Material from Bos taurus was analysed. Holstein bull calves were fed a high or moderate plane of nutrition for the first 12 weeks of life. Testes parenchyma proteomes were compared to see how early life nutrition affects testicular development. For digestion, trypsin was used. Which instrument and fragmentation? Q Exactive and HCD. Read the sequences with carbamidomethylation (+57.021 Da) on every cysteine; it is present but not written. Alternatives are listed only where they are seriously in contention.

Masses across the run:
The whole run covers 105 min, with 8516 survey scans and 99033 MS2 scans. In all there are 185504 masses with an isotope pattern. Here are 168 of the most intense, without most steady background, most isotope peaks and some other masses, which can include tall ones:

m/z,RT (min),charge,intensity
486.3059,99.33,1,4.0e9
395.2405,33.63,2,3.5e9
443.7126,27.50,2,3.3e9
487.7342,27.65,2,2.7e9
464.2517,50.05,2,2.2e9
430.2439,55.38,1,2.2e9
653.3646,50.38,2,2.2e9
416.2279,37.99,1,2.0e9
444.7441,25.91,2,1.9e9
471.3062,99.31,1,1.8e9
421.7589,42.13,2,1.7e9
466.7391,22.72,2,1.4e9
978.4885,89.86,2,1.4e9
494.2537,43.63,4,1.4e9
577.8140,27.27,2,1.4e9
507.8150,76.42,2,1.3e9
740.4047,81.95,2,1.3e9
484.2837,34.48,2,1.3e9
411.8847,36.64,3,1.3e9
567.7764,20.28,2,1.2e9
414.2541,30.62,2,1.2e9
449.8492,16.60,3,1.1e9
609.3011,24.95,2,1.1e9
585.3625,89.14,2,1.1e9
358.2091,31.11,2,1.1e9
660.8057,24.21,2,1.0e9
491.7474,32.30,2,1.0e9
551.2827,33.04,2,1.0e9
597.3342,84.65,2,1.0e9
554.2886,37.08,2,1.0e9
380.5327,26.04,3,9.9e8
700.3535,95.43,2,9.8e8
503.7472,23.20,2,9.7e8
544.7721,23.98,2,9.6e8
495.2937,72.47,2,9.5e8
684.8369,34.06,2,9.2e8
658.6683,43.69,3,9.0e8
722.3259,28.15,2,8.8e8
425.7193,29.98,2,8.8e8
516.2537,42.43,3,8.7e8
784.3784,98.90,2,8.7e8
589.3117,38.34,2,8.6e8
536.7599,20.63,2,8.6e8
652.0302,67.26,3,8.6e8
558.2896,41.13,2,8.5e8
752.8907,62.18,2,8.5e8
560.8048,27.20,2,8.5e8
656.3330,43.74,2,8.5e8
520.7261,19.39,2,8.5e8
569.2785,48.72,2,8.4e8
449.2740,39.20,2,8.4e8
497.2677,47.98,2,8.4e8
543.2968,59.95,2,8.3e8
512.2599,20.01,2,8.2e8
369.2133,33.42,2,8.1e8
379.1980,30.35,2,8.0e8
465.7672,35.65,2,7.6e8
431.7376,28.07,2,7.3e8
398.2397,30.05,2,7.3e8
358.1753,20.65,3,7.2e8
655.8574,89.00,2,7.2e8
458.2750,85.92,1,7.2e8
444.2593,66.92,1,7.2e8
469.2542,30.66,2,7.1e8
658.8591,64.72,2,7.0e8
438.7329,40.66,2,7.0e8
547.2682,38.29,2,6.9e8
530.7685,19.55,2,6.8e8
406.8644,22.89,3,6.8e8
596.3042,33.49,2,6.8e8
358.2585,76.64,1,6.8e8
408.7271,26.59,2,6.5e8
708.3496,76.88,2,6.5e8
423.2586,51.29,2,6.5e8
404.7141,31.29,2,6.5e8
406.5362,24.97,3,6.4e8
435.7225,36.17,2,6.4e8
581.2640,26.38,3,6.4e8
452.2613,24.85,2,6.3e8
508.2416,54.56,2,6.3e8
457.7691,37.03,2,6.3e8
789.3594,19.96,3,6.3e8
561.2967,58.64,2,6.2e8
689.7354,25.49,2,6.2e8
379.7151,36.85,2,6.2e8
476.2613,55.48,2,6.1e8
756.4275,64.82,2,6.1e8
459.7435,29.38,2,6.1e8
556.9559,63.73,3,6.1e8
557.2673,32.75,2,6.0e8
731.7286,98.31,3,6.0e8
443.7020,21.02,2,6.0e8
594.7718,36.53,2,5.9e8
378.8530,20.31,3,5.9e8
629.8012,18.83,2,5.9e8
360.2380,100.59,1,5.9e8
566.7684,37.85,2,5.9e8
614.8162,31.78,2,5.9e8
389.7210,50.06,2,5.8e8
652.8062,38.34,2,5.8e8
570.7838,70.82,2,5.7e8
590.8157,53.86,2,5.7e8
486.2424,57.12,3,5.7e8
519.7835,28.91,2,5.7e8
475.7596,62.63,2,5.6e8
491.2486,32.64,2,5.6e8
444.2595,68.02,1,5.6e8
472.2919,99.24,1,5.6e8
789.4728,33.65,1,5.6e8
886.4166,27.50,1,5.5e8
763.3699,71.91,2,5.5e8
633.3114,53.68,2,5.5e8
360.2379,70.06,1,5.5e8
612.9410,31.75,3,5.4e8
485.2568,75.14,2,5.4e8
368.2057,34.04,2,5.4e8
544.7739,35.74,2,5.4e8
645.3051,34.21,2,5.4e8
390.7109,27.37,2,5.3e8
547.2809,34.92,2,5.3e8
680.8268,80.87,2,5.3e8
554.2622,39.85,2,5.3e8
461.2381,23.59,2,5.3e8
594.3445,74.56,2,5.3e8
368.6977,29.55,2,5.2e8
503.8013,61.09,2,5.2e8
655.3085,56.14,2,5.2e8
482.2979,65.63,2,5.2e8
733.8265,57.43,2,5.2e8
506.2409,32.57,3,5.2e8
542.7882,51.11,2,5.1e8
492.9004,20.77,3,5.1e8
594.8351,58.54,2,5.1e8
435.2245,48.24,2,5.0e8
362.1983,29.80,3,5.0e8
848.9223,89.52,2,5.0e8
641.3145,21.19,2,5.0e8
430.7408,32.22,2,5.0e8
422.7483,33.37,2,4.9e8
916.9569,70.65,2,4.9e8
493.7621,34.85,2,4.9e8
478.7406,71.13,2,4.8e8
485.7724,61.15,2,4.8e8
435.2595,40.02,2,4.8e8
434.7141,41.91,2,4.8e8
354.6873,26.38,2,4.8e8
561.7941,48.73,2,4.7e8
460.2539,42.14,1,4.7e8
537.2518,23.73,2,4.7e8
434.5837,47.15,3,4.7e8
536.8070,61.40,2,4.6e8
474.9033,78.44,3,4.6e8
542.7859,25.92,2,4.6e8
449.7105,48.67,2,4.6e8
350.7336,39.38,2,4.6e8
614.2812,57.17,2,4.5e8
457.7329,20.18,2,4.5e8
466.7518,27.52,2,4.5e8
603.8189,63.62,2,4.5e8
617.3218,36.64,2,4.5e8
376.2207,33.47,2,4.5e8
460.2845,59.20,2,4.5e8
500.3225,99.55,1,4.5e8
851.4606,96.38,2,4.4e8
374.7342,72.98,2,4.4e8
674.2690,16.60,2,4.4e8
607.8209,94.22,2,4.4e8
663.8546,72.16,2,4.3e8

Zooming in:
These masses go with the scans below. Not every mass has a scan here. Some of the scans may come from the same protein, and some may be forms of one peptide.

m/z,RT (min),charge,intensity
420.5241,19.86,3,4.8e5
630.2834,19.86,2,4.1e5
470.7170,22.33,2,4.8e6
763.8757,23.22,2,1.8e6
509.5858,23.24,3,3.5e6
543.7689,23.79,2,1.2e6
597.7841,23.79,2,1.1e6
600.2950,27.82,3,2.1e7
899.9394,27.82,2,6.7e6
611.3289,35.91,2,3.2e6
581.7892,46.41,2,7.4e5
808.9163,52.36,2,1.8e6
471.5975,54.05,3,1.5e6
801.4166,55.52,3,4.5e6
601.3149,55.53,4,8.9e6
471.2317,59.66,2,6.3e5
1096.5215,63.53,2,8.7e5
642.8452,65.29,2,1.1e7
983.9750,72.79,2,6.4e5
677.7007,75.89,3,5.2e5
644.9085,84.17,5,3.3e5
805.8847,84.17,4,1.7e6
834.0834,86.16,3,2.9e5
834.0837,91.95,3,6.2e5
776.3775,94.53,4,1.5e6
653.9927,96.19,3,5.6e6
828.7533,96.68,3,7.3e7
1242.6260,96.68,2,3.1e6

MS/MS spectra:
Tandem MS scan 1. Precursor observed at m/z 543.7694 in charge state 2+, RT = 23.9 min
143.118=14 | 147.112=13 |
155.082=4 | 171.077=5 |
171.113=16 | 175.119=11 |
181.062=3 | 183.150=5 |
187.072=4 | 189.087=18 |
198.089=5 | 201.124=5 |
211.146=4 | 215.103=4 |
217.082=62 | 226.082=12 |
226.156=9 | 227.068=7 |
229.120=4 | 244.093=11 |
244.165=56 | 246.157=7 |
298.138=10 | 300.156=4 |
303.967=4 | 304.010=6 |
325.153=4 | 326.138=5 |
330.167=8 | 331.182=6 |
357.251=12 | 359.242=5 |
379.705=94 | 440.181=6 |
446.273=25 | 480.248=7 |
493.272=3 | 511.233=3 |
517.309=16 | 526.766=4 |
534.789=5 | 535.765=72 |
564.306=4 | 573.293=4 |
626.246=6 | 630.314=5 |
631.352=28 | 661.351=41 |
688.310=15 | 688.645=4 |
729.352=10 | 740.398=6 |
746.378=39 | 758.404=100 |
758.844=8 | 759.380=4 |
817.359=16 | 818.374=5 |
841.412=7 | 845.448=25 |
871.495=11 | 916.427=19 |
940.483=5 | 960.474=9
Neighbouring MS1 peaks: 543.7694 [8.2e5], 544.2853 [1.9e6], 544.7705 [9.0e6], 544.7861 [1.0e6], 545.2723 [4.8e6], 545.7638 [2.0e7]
Best candidate: AVVEDAEEPK
Posterior probability: 0.99
Peak identities: 147.112 = y1; 244.165 = y2; 573.293 = y5; 688.310 = y6; 817.359 = y7; 916.427 = y8; 171.113 = b2; 226.156 = y2-H2O; 143.118 = a2

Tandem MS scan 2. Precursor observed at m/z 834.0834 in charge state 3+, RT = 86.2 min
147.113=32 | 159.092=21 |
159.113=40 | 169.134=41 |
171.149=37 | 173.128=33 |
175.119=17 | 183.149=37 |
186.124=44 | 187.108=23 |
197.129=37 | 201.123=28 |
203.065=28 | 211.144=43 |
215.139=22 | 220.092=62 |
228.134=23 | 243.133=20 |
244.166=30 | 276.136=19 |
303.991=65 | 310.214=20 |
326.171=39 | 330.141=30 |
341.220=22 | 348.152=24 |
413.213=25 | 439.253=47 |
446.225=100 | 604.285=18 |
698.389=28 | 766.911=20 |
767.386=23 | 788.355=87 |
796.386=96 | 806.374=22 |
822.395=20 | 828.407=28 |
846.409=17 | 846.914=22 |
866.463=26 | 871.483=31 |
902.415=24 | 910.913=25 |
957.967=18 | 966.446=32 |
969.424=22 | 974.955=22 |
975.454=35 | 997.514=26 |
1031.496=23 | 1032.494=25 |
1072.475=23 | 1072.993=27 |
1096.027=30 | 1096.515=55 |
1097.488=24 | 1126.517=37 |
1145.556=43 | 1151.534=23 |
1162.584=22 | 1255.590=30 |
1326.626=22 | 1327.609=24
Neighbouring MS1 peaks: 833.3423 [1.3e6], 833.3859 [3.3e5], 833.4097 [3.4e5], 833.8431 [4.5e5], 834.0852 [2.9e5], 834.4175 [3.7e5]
Best candidate: LPVELQELSGLSHQYW[+15.9949]SAPSDK
Posterior probability: 0.90
Peak identities: 147.113 = y1; 446.225 = y4; 604.285 = y6; 806.374 = y7; 969.424 = y8; 1097.488 = y9; 846.409 = y15++; 910.913 = y16++; 974.955 = y17++; 1031.496 = y18++; 1096.027 = y19++; 1145.556 = y20++; 796.386 = y21+++; 211.144 = b2; 310.214 = b3; 439.253 = b4; 788.355 = y7-H2O; 902.415 = y16-NH3++; 966.446 = y17-NH3++; 183.149 = a2; 828.407 = prec-NH3+++; 326.171 = internal PVE; 159.092 = imm. W; 846.914 = y15++ 13C; 975.454 = y17++ 13C

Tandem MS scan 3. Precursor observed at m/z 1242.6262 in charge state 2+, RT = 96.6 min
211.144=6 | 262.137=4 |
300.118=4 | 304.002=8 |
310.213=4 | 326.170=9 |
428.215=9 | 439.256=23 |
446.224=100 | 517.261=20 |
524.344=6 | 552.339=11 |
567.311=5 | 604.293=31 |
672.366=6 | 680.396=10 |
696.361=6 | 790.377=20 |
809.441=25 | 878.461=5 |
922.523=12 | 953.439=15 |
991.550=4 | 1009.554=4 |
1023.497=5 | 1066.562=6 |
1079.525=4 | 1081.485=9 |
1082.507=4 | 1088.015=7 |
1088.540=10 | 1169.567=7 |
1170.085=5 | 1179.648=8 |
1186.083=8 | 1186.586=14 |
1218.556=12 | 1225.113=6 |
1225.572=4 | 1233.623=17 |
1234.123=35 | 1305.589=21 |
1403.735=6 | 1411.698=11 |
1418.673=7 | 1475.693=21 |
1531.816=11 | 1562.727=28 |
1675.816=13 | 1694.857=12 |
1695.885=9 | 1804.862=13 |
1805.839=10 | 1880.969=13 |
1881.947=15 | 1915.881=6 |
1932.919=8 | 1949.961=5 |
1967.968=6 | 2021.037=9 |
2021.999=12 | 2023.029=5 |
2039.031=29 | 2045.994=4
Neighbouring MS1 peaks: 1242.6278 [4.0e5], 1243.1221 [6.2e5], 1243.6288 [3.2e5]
Against scan 2, the neutral mass is about 15.99 Da lighter. Shared peaks include that scan's b2, b3, b4, y4 and y6. Moved by the same mass, divided by the ion's charge: that scan's y7 to 790.377, y8 to 953.439, y9 to 1081.485, y18++ to 1023.497, y19++ to 1088.015.
Best candidate: LPVELQELSGLSHQYWSAPSDK
Posterior probability: 0.99
Peak identities: 262.137 = y2; 446.224 = y4; 517.261 = y5; 604.293 = y6; 790.377 = y7; 953.439 = y8; 1081.485 = y9; 1218.556 = y10; 1305.589 = y11; 1418.673 = y12; 1475.693 = y13; 1562.727 = y14; 1675.816 = y15; 1804.862 = y16; 1932.919 = y17; 2045.994 = y18; 1023.497 = y18++; 1088.015 = y19++; 1186.083 = y21++; 211.144 = b2; 310.213 = b3; 439.256 = b4; 552.339 = b5; 680.396 = b6; 809.441 = b7; 922.523 = b8; 1009.554 = b9; 1066.562 = b10; 1179.648 = b11; 1403.735 = b13; 1531.816 = b14; 1694.857 = b15; 1880.969 = b16; 1967.968 = b17; 2039.031 = b18; 1169.567 = b21++; 428.215 = y4-H2O; 1915.881 = y17-NH3; 1079.525 = y19-NH3++; 991.550 = b9-H2O; 1949.961 = b17-H2O; 2021.037 = b18-H2O; 2021.999 = b18-NH3; 524.344 = a5; 1233.623 = prec-H2O++; 1234.123 = prec-NH3++; 300.118 = internal PSD; 326.170 = internal PVE; 567.311 = internal PVELQ; 696.361 = internal PVELQE; 1186.586 = y21++ 13C

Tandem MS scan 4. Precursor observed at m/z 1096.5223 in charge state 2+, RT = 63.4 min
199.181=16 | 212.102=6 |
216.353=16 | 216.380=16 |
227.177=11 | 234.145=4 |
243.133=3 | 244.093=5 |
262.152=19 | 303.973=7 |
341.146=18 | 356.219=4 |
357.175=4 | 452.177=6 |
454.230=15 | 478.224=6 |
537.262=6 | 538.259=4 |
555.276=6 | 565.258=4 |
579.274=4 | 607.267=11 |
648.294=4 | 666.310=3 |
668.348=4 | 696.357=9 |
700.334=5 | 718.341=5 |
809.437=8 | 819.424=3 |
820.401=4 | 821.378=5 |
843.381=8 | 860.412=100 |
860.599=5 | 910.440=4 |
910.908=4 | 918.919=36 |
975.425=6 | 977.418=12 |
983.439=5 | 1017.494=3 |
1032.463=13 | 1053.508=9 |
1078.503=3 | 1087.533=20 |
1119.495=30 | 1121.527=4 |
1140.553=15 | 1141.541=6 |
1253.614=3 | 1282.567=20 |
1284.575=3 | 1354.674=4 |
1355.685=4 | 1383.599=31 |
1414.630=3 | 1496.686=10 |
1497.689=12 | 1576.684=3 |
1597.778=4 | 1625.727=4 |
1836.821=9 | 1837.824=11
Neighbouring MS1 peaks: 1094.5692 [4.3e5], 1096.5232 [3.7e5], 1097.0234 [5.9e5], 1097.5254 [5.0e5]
Best candidate: IIEPNELTYSGDPGVETDSR
Posterior probability: 0.99
Peak identities: 262.152 = y2; 478.224 = y4; 607.267 = y5; 860.412 = y8; 975.425 = y9; 1032.463 = y10; 1119.495 = y11; 1282.567 = y12; 1383.599 = y13; 1496.686 = y14; 1625.727 = y15; 1836.821 = y17; 918.919 = y17++; 983.439 = y18++; 227.177 = b2; 356.219 = b3; 696.357 = b6; 809.437 = b7; 843.381 = y8-NH3; 199.181 = a2; 1087.533 = prec-H2O++; 212.102 = internal PN; 243.133 = internal IE; 244.093 = internal NE; 341.146 = internal EPN; 357.175 = internal NEL; 454.230 = internal IEPN; 555.276 = internal PNELT; 718.341 = internal PNELTY; 1497.689 = y14 13C; 1837.824 = y17 13C

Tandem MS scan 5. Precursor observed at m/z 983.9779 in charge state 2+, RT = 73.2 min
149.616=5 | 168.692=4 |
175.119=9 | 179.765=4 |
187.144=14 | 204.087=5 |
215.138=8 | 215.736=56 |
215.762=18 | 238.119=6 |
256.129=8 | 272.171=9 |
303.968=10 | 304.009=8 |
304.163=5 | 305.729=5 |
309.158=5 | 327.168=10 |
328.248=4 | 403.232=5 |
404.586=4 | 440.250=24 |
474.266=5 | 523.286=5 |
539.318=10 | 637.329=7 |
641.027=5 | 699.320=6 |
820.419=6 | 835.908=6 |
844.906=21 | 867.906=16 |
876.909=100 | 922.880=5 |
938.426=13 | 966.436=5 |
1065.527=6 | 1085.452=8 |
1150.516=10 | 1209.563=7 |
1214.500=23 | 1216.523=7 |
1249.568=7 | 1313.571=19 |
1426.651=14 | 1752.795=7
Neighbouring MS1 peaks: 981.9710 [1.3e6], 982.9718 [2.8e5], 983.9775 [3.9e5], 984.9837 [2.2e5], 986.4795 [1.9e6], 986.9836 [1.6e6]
Best candidate: TIPGTALVEM[+15.9949]GDEYAVER
Posterior probability: 0.98
Peak identities: 175.119 = y1; 304.163 = y2; 403.232 = y3; 474.266 = y4; 637.329 = y5; 938.426 = y8; 1085.452 = y9; 1214.500 = y10; 1313.571 = y11; 1426.651 = y12; 1752.795 = y16; 876.909 = y16++; 215.138 = b2; 1249.568 = y11-CH4SO; 844.906 = y16-CH4SO++; 867.906 = y16-H2O++; 523.286 = b6-H2O; 187.144 = a2; 238.119 = internal PGT-H2O; 256.129 = internal PGT; 327.168 = internal PGTA; 440.250 = internal PGTAL; 539.318 = internal PGTALV

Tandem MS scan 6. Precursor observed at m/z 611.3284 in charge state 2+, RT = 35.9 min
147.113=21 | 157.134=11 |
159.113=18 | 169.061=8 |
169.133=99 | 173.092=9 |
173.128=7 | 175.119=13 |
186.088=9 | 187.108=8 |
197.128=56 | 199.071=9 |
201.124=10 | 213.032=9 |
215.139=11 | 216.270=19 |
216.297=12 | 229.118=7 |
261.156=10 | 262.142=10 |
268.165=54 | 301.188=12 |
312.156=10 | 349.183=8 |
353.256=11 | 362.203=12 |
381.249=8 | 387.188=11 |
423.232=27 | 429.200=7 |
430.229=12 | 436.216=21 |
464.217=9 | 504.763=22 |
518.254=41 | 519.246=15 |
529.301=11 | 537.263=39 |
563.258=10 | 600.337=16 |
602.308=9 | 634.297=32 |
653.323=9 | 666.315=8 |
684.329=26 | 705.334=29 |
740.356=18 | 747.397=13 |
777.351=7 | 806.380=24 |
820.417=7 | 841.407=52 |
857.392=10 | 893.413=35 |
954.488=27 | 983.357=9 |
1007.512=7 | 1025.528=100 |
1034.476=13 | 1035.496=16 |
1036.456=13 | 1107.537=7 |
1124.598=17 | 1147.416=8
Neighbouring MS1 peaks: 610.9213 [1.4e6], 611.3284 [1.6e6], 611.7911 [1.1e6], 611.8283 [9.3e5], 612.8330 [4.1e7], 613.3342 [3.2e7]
Best candidate: PVALTSYQTNK
Posterior probability: 0.99
Peak identities: 147.113 = y1; 261.156 = y2; 362.203 = y3; 653.323 = y5; 740.356 = y6; 841.407 = y7; 954.488 = y8; 1025.528 = y9; 1124.598 = y10; 197.128 = b2; 268.165 = b3; 381.249 = b4; 1007.512 = y9-H2O; 169.133 = a2; 353.256 = a4; 215.139 = internal LT

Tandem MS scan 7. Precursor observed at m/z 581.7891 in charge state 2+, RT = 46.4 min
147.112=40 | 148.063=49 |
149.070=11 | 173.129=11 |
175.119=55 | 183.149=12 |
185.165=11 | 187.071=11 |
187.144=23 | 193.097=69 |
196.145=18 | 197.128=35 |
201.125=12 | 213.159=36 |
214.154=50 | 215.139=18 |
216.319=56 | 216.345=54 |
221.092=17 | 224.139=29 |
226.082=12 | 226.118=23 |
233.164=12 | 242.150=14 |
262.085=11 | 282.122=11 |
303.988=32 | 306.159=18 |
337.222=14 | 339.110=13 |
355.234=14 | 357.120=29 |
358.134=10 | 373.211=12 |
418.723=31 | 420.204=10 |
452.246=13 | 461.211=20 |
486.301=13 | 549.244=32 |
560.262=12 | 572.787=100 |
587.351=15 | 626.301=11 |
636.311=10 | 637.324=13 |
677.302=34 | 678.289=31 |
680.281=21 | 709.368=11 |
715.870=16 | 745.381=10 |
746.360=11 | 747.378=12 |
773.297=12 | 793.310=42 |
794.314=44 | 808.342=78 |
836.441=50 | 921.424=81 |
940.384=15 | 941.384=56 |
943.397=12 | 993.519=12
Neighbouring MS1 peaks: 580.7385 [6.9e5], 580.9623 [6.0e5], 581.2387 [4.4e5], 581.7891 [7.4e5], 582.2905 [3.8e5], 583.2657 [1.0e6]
Best candidate: QLIMQNEMR
Posterior probability: 0.99
Peak identities: 175.119 = y1; 306.159 = y2; 549.244 = y4; 677.302 = y5; 808.342 = y6; 921.424 = y7; 461.211 = y7++; 242.150 = b2; 355.234 = b3; 224.139 = b2-H2O; 337.222 = b3-H2O; 214.154 = a2; 572.787 = prec-H2O++
Probably mixed in: GYFDEEMNR/2 at m/z 580.74, with 221.092 = b2; 420.204 = y3; 678.289 = y5; 793.310 = y6; 940.384 = y7

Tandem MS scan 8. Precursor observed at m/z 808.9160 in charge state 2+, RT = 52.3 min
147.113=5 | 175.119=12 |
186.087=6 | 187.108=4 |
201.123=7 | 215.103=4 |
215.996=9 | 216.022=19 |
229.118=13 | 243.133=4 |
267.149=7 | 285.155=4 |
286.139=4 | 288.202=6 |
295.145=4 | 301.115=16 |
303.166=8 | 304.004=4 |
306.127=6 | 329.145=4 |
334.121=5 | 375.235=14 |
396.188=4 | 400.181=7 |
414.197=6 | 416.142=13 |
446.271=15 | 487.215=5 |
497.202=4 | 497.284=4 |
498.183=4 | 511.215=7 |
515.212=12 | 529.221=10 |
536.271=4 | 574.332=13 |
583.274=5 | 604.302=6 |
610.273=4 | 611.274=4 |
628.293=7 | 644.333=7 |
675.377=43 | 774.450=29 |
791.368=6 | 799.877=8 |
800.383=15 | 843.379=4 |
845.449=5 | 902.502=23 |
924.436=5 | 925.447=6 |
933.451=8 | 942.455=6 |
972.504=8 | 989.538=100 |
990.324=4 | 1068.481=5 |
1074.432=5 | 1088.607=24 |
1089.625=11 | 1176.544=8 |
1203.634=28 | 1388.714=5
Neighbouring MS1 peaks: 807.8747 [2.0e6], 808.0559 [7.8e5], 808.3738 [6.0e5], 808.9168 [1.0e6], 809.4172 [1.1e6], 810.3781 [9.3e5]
Best candidate: IDGQDVSQVTQASLR
Posterior probability: 0.99
Peak identities: 175.119 = y1; 288.202 = y2; 375.235 = y3; 446.271 = y4; 574.332 = y5; 675.377 = y6; 774.450 = y7; 902.502 = y8; 989.538 = y9; 1088.607 = y10; 1203.634 = y11; 1388.714 = y13; 229.118 = b2; 286.139 = b3; 414.197 = b4; 529.221 = b5; 628.293 = b6; 843.379 = b8; 942.455 = b9; 972.504 = y9-NH3; 396.188 = b4-H2O; 511.215 = b5-H2O; 611.274 = b6-NH3; 924.436 = b9-H2O; 201.123 = a2; 186.087 = internal GQ; 187.108 = internal VS; 215.103 = internal DV; 301.115 = internal DGQ; 400.181 = internal GQDV; 416.142 = internal DGQD

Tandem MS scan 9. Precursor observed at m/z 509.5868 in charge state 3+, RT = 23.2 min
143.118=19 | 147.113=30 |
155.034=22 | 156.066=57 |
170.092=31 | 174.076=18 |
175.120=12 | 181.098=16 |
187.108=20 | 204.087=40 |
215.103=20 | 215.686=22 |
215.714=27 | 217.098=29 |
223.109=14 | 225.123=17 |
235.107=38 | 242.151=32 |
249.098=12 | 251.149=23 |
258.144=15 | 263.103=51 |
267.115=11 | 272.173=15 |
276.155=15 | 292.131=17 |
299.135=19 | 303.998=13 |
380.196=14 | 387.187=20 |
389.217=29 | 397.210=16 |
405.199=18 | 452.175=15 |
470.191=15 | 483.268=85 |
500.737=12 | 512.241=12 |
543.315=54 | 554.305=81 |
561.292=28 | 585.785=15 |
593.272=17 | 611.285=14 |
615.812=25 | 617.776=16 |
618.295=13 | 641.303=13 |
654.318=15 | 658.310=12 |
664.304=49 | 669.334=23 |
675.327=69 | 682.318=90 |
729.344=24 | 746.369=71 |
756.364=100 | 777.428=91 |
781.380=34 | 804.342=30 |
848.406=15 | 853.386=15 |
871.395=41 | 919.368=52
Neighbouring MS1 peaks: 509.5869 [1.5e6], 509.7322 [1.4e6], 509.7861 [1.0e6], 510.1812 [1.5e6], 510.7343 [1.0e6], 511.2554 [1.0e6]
Best candidate: LHEGSSAVANGVEEK
Posterior probability: 0.99
Peak identities: 147.113 = y1; 276.155 = y2; 405.199 = y3; 561.292 = y5; 675.327 = y6; 746.369 = y7; 251.149 = b2; 380.196 = b3; 611.285 = b6; 682.318 = b7; 781.380 = b8; 512.241 = b11++; 258.144 = y2-H2O; 387.187 = y3-H2O; 658.310 = y6-NH3; 729.344 = y7-NH3; 593.272 = b6-H2O; 664.304 = b7-H2O; 617.776 = b13-NH3++; 654.318 = a7; 242.151 = internal AVA
Probably mixed in: FDSDAPNPR/2 at m/z 509.73, with 175.120 = y1; 263.103 = b2; 272.173 = y2; 483.268 = y4; 554.305 = y5; 669.334 = y6; 756.364 = y7; 871.395 = y8

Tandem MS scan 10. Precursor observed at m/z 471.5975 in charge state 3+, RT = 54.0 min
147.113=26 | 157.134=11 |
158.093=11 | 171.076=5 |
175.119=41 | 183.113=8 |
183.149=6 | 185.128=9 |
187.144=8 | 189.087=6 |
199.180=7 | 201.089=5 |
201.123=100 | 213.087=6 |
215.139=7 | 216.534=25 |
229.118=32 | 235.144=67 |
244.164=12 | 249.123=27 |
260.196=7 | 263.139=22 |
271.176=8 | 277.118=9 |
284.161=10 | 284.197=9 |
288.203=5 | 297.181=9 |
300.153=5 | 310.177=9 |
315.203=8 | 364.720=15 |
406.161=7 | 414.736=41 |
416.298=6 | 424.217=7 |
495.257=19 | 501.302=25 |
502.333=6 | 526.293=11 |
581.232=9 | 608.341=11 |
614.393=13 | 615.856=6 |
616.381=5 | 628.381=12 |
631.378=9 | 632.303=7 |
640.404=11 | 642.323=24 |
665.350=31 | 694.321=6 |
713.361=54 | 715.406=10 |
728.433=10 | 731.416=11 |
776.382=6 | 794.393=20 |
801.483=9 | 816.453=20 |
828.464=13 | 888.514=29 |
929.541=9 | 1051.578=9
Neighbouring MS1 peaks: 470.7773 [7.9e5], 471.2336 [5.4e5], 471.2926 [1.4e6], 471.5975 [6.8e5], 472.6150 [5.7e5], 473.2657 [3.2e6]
Best candidate: YVVYSGLENIKK
Posterior probability: 0.99
Peak identities: 147.113 = y1; 502.333 = y4; 631.378 = y5; 801.483 = y7; 888.514 = y8; 1051.578 = y9; 526.293 = y9++; 263.139 = b2; 235.144 = a2
Probably mixed in: IASTILTSPDLRK/3 at m/z 472.28, with 185.128 = b2; 416.298 = y3; 628.381 = y5; 715.406 = y6; 816.453 = y7; 929.541 = y8

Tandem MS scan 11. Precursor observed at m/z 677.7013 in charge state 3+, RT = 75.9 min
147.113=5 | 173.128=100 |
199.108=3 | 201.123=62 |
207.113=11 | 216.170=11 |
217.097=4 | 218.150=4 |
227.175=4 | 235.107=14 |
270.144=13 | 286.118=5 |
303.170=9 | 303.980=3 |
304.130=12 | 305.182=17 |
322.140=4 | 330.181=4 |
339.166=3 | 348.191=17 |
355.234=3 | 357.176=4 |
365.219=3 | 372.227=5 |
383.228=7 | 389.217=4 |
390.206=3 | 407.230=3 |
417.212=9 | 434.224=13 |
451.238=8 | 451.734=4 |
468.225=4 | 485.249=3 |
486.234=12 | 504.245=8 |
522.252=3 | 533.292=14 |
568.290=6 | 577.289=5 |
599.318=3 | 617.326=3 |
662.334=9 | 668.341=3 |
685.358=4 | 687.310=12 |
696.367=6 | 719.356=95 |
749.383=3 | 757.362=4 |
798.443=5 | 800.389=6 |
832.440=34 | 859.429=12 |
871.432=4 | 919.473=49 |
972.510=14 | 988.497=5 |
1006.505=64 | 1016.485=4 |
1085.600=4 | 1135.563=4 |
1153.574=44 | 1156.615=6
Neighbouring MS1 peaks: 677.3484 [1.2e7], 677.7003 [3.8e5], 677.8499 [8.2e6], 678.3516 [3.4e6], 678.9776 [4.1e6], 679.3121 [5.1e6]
Best candidate: no confident match
Some peaks fit a peptide that may have been co-isolated: TPAILYTYSGLR/2 at m/z 677.87, with 199.108 = b2; 270.144 = b3; 383.228 = b4; 696.367 = y6; 859.429 = y7; 972.510 = y8; 1085.600 = y9

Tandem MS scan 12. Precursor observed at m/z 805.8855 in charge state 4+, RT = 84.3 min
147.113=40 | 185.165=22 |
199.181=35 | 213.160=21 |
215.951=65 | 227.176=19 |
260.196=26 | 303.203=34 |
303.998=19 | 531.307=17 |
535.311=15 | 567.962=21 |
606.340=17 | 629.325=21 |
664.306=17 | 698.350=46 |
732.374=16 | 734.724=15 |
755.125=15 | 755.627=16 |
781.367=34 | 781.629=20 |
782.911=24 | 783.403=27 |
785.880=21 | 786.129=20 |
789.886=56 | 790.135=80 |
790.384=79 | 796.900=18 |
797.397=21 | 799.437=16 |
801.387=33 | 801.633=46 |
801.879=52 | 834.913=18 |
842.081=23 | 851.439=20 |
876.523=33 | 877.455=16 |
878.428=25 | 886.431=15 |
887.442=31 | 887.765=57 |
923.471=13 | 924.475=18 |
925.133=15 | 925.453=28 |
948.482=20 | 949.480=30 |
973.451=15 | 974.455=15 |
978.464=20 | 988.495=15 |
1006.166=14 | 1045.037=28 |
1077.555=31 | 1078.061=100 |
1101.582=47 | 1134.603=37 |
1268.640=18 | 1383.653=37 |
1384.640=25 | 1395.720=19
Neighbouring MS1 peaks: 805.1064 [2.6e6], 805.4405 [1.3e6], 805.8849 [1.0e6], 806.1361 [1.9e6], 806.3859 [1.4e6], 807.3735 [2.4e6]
Best candidate: GM[+15.9949]GWIHFSSEEELHNALQQENHVIDGVK
Posterior probability: 0.90
Peak identities: 147.113 = y1; 303.203 = y3; 531.307 = y5; 782.911 = y14++; 851.439 = y15++; 567.962 = y15+++; 887.442 = y23+++; 925.133 = y24+++; 1006.166 = y26+++; 973.451 = b25+++; 789.886 = prec-CH4SO++++; 801.387 = prec-H2O++++; 801.633 = prec-NH3++++; 790.135 = prec-CH4SO++++ 13C; 790.384 = prec-CH4SO++++ 13C2; 801.879 = prec-NH3++++ 13C

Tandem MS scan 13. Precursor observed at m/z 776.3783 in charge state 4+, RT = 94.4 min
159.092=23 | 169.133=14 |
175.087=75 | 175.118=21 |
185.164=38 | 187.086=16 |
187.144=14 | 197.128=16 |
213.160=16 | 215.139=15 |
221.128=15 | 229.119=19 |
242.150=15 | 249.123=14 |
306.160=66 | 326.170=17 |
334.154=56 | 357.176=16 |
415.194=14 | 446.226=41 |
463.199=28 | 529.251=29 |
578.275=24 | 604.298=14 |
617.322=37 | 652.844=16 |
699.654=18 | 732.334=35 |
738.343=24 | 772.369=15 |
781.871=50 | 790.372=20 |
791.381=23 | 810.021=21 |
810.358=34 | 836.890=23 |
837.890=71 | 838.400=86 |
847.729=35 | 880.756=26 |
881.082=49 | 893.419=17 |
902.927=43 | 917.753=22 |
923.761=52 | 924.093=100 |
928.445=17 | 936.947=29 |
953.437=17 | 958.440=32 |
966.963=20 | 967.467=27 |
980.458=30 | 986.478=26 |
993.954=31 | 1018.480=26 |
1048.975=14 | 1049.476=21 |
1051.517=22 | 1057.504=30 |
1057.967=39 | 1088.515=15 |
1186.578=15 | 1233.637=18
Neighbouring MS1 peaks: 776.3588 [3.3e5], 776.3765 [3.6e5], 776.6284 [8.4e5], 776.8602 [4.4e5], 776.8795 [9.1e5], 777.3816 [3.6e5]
Compared with scan 3, this peptide measures about 618.25 Da heavier. The peaks in common include that scan's y4, y6, y7 and y8. Shifted by that mass: scan 3's b3 to 928.445 (b8 here), b4 to 1057.504 (b9 here).
Best candidate: CSENKLPVELQELSGLSHQYWSAPSDK
Posterior probability: 0.99
Peak identities: 175.087 = y3++; 446.226 = y4; 604.298 = y6; 790.372 = y7; 953.437 = y8; 738.343 = y13++; 781.871 = y14++; 838.400 = y15++; 902.927 = y16++; 966.963 = y17++; 732.334 = b6; 415.194 = b7++; 928.445 = b8; 1057.504 = b9; 529.251 = b9++; 772.369 = y7-H2O; 958.440 = y17-NH3++; 1233.637 = y22-H2O++; 326.170 = internal PVE; 159.092 = imm. W; 967.467 = y17++ 13C

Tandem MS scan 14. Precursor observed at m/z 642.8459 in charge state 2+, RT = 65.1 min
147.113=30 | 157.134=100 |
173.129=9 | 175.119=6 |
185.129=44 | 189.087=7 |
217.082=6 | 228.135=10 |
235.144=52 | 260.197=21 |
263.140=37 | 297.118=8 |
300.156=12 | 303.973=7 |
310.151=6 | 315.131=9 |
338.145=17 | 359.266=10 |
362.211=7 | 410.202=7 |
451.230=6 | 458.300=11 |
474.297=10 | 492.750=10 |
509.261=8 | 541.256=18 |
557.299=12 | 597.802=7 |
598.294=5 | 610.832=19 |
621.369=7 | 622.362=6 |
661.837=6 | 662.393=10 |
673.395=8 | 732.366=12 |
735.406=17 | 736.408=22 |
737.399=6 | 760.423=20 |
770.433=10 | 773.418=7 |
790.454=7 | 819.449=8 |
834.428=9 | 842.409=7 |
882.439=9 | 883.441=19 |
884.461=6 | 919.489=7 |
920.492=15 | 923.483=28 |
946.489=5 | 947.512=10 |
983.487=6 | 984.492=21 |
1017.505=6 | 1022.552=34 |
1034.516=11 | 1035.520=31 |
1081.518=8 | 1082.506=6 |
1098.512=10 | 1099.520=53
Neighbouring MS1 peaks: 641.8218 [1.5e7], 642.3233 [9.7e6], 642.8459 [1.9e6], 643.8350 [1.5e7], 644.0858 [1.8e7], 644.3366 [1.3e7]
Against scan 10, this peptide measures about 128.09 Da lighter. The peaks in common include that scan's b2 and y1. Moved by the same mass: that scan's y7 to 673.395 (y6 here), y8 to 760.423 (y7 here), y9 to 923.483 (y8 here).
Best candidate: YVVYSGLENIK
Posterior probability: 0.99
Peak identities: 147.113 = y1; 260.197 = y2; 673.395 = y6; 760.423 = y7; 923.483 = y8; 1022.552 = y9; 263.140 = b2; 362.211 = b3; 235.144 = a2
Probably mixed in: ALDTM[+15.9949]NFDVIK/2 at m/z 641.82, with 185.129 = b2; 300.156 = b3; 359.266 = y3; 474.297 = y4; 735.406 = y6; 882.439 = y7; 983.487 = y8; 1098.512 = y9

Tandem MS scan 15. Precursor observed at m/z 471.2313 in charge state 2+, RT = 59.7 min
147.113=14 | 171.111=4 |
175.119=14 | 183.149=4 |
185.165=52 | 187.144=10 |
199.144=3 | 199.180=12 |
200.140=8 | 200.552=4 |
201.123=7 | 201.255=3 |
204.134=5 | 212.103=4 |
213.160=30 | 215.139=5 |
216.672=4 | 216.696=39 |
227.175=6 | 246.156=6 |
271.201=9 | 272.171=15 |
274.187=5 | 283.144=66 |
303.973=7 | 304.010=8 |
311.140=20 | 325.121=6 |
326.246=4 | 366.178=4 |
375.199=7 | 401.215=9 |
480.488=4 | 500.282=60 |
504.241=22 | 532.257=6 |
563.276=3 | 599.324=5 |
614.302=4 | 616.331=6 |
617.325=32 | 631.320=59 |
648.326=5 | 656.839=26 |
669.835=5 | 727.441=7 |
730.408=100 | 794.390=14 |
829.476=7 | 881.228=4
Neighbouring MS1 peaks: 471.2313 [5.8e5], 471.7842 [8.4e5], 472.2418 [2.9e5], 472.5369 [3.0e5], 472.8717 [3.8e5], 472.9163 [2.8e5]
Best candidate: FYMPERV
Posterior probability: 0.90
Peak identities: 274.187 = y2; 500.282 = y4; 631.320 = y5; 794.390 = y6; 311.140 = b2; 614.302 = y5-NH3; 283.144 = a2

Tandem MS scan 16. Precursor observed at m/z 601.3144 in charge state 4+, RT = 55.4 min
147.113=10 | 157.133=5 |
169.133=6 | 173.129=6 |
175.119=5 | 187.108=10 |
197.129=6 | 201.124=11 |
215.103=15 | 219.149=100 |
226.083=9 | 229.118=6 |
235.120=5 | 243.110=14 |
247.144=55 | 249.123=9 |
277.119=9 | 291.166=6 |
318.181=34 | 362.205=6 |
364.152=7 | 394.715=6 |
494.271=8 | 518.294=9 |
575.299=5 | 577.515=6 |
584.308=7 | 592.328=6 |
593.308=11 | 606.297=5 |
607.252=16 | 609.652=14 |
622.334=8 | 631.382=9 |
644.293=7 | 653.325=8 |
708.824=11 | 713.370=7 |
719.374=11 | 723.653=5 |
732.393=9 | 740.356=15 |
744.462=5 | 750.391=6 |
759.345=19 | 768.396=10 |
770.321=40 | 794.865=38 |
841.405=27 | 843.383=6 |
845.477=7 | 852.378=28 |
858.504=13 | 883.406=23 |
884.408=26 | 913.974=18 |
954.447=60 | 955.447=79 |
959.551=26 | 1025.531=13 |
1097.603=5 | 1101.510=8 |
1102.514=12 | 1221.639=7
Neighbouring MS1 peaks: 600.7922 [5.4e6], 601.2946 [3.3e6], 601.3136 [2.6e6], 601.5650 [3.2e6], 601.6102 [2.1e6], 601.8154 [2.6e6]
Against scan 6, the neutral mass is about 1180.59 Da heavier. The peaks in common include scan 6's y1, y3, y5, y6, y7 and y9.
Best candidate: VFESLPHENKPVALTSYQTNK
Posterior probability: 0.99
Peak identities: 147.113 = y1; 362.205 = y3; 653.325 = y5; 740.356 = y6; 841.405 = y7; 1025.531 = y9; 1221.639 = y11; 732.393 = y13++; 913.974 = y16++; 609.652 = y16+++; 719.374 = y19+++; 768.396 = y20+++; 247.144 = b2; 219.149 = a2; 364.152 = internal FES; 606.297 = internal PHENK
Probably mixed in: NQTNLLNLSGK/2 at m/z 601.33, with 243.110 = b2; 291.166 = y3; 518.294 = y5; 631.382 = y6; 744.462 = y7; 858.504 = y8; 959.551 = y9

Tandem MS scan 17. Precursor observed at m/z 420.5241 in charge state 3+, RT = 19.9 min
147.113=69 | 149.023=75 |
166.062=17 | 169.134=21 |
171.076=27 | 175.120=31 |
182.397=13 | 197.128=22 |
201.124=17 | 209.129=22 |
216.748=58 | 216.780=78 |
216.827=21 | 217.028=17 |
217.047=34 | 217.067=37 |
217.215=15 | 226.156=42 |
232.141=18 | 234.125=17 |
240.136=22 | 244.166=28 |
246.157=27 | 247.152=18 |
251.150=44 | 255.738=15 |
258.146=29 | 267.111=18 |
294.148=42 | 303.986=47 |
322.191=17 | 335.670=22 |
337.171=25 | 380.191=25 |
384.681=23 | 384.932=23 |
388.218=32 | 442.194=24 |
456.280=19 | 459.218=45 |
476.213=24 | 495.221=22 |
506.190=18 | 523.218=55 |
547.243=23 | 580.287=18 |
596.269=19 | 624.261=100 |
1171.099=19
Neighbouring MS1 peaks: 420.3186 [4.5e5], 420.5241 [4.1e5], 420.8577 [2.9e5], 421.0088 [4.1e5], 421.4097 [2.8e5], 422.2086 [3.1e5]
Best candidate: IHEDELNDM[+15.9949]K
Posterior probability: 0.99
Peak identities: 147.113 = y1; 294.148 = y2; 523.218 = y4; 251.150 = b2; 380.191 = b3; 495.221 = b4; 624.261 = b5; 459.218 = y4-CH4SO; 506.190 = y4-NH3; 596.269 = a5

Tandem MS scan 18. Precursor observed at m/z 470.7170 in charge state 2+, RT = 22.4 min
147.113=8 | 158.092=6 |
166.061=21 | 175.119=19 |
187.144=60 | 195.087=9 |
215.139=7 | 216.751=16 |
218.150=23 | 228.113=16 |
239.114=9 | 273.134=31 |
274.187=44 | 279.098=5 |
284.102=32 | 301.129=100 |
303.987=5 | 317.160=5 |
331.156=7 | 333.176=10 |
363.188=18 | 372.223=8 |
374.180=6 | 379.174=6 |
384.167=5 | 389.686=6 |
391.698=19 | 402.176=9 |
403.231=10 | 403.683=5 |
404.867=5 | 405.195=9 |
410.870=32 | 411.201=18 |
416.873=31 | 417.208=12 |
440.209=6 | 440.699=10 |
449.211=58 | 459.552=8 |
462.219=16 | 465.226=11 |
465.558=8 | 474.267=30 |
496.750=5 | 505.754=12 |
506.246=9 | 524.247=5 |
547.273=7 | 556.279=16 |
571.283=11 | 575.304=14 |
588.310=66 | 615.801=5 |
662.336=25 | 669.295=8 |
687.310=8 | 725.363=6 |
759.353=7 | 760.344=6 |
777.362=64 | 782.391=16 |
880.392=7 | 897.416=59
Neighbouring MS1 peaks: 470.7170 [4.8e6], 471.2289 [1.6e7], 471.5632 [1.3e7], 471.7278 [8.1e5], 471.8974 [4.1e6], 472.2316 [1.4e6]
Best candidate: SLDYEDAK
Posterior probability: 0.90
Peak identities: 147.113 = y1; 218.150 = y2; 333.176 = y3; 462.219 = y4

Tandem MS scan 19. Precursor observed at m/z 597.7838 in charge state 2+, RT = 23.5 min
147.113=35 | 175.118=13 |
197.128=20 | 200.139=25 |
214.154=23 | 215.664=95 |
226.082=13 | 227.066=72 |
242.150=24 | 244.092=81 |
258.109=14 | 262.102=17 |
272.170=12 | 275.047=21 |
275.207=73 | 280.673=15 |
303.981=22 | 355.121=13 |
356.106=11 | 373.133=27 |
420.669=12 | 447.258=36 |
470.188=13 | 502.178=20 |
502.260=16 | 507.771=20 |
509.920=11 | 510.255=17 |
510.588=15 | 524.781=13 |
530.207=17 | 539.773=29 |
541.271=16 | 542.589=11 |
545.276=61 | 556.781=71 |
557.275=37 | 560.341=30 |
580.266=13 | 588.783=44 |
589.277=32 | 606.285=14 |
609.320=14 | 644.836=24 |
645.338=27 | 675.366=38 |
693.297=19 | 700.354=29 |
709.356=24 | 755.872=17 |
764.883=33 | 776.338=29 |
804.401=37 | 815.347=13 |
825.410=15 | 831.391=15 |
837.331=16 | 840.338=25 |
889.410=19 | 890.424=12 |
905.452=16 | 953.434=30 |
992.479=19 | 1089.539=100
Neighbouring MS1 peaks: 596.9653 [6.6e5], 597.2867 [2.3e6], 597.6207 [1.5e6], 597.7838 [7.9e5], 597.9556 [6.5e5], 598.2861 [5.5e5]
Against scan 7, this peptide measures about 31.99 Da heavier. Recurring here: scan 7's b2 and y1. Moved by the same mass: that scan's y6 to 840.338.
Best candidate: QLIM[+15.9949]QNEM[+15.9949]R
Posterior probability: 0.90
Peak identities: 175.118 = y1; 693.297 = y5; 840.338 = y6; 420.669 = y6++; 242.150 = b2; 776.338 = y6-CH4SO; 214.154 = a2; 588.783 = prec-H2O++; 589.277 = prec-NH3++

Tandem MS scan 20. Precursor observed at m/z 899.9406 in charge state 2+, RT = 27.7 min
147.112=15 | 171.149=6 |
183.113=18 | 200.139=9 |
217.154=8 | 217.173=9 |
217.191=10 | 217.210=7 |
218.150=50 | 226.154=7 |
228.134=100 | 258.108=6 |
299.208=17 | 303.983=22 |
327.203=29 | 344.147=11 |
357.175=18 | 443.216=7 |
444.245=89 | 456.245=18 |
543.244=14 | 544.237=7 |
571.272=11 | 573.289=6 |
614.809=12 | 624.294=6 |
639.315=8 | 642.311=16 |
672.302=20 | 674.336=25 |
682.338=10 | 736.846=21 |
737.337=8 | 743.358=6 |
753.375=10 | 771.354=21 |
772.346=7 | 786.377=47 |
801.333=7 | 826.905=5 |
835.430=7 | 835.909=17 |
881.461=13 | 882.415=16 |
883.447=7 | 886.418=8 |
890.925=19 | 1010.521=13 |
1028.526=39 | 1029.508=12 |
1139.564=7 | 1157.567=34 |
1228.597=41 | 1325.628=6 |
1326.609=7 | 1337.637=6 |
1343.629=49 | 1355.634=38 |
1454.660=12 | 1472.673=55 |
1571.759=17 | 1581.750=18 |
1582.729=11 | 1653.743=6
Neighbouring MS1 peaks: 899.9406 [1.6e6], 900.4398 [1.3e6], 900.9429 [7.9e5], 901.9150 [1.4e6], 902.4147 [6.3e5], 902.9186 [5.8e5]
Best candidate: GAVVEDAEEPKTEPEAK
Posterior probability: 0.99
Peak identities: 147.112 = y1; 218.150 = y2; 444.245 = y4; 573.289 = y5; 674.336 = y6; 1028.526 = y9; 1157.567 = y10; 1228.597 = y11; 614.809 = y11++; 1343.629 = y12; 1472.673 = y13; 736.846 = y13++; 1571.759 = y14; 786.377 = y14++; 835.909 = y15++; 228.134 = b3; 327.203 = b4; 456.245 = b5; 571.272 = b6; 642.311 = b7; 771.354 = b8; 1355.634 = b13; 1010.521 = y9-H2O; 1139.564 = y10-H2O; 1325.628 = y12-H2O; 1326.609 = y12-NH3; 1454.660 = y13-H2O; 826.905 = y15-H2O++; 624.294 = b7-H2O; 200.139 = a3; 299.208 = a4; 743.358 = a8; 890.925 = prec-H2O++; 226.154 = internal PK; 344.147 = internal VED; 443.216 = internal VVED; 682.338 = internal PKTEPE

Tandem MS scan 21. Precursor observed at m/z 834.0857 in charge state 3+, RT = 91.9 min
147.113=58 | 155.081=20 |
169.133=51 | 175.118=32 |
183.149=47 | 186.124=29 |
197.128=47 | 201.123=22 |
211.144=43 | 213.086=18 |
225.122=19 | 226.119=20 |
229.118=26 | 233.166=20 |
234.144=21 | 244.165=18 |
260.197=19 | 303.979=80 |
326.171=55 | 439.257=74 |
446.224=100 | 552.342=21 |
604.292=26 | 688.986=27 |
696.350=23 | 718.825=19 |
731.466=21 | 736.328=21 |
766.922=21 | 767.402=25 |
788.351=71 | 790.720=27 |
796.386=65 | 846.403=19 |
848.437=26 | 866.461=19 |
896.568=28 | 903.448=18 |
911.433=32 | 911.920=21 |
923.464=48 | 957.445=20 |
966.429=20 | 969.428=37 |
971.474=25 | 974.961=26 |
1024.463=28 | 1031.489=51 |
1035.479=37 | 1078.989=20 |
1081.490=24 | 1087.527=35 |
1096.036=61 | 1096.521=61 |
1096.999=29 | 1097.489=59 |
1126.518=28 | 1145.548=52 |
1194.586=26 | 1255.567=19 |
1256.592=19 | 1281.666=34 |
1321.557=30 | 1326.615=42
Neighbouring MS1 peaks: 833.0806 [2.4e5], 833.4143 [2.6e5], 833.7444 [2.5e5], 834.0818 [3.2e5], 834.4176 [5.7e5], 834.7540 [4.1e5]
Same precursor as scan 2, but 6 min later. Recurring here: scan 2's y6, y8, y9, y15++, y17++, y18++, y20++ and y21+++.
Best candidate: LPVELQELSGLSHQYW[+15.9949]SAPSDK
Posterior probability: 0.75
Alternative assignments: another sequence or form, 0.25
Peak identities: 147.113 = y1; 446.224 = y4; 604.292 = y6; 969.428 = y8; 1097.489 = y9; 846.403 = y15++; 974.961 = y17++; 1031.489 = y18++; 1145.548 = y20++; 796.386 = y21+++; 211.144 = b2; 439.257 = b4; 552.342 = b5; 788.351 = y7-H2O; 966.429 = y17-NH3++; 183.149 = a2; 326.171 = internal PVE

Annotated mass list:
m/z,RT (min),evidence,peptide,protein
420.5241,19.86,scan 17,IHEDELNDM[+15.9949]K,CCPG1
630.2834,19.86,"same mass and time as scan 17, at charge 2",IHEDELNDM[+15.9949]K,CCPG1
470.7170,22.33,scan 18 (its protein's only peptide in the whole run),SLDYEDAK,PCDHGA2 (rests on one peptide)
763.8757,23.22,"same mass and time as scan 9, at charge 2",LHEGSSAVANGVEEK,SEPTIN9
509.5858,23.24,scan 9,LHEGSSAVANGVEEK,SEPTIN9
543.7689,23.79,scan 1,AVVEDAEEPK,APEX1
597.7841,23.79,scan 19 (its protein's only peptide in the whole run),QLIM[+15.9949]QNEM[+15.9949]R,PLGRKT (rests on one peptide)
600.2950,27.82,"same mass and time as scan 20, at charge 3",GAVVEDAEEPKTEPEAK,APEX1
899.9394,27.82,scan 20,GAVVEDAEEPKTEPEAK,APEX1
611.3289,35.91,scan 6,PVALTSYQTNK,CSTB (or a close relative)
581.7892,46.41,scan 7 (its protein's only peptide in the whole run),QLIMQNEMR,PLGRKT (rests on one peptide)
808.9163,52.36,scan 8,IDGQDVSQVTQASLR,ABCB6
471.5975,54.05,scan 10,YVVYSGLENIKK,NMRAL1
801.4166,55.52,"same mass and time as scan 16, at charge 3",VFESLPHENKPVALTSYQTNK,CSTB (or a close relative)
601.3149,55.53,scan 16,VFESLPHENKPVALTSYQTNK,CSTB (or a close relative)
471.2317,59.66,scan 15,FYMPERV,MRPL16
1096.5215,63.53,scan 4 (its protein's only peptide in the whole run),IIEPNELTYSGDPGVETDSR,XPNPEP1 (rests on one peptide)
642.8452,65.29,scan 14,YVVYSGLENIK,NMRAL1
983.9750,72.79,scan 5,TIPGTALVEM[+15.9949]GDEYAVER,HNRPLL
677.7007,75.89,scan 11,unknown,-
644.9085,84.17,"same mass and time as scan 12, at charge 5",GM[+15.9949]GWIHFSSEEELHNALQQENHVIDGVK,SLIRP
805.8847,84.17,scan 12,GM[+15.9949]GWIHFSSEEELHNALQQENHVIDGVK,SLIRP
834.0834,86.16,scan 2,LPVELQELSGLSHQYW[+15.9949]SAPSDK,APEX1
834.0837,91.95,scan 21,LPVELQELSGLSHQYW[+15.9949]SAPSDK (uncertain),"APEX1, if the peptide is right"
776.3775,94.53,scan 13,CSENKLPVELQELSGLSHQYWSAPSDK,APEX1
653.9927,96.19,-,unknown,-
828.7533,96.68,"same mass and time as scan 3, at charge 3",LPVELQELSGLSHQYWSAPSDK,APEX1
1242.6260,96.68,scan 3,LPVELQELSGLSHQYWSAPSDK,APEX1

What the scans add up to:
- Scans 1, 2, 3, 13 and 20: 4 peptides of DNA repair nuclease/redox regulator APEX1 (APEX1, P23196). These scans cover residues 8-24 and 99-125 of its 318 residues. Scan 21 may belong here too.
- Scans 6 and 16: 2 peptides of Cystatin-B (CSTB, P25417). These scans cover residues 69-89 of its 98 residues. Each could also come from a close relative.
- Scans 10 and 14: 2 peptides of NmrA-like family domain-containing protein 1 (NMRAL1, Q0VCN1). These scans cover residues 108-119 of its 299 residues.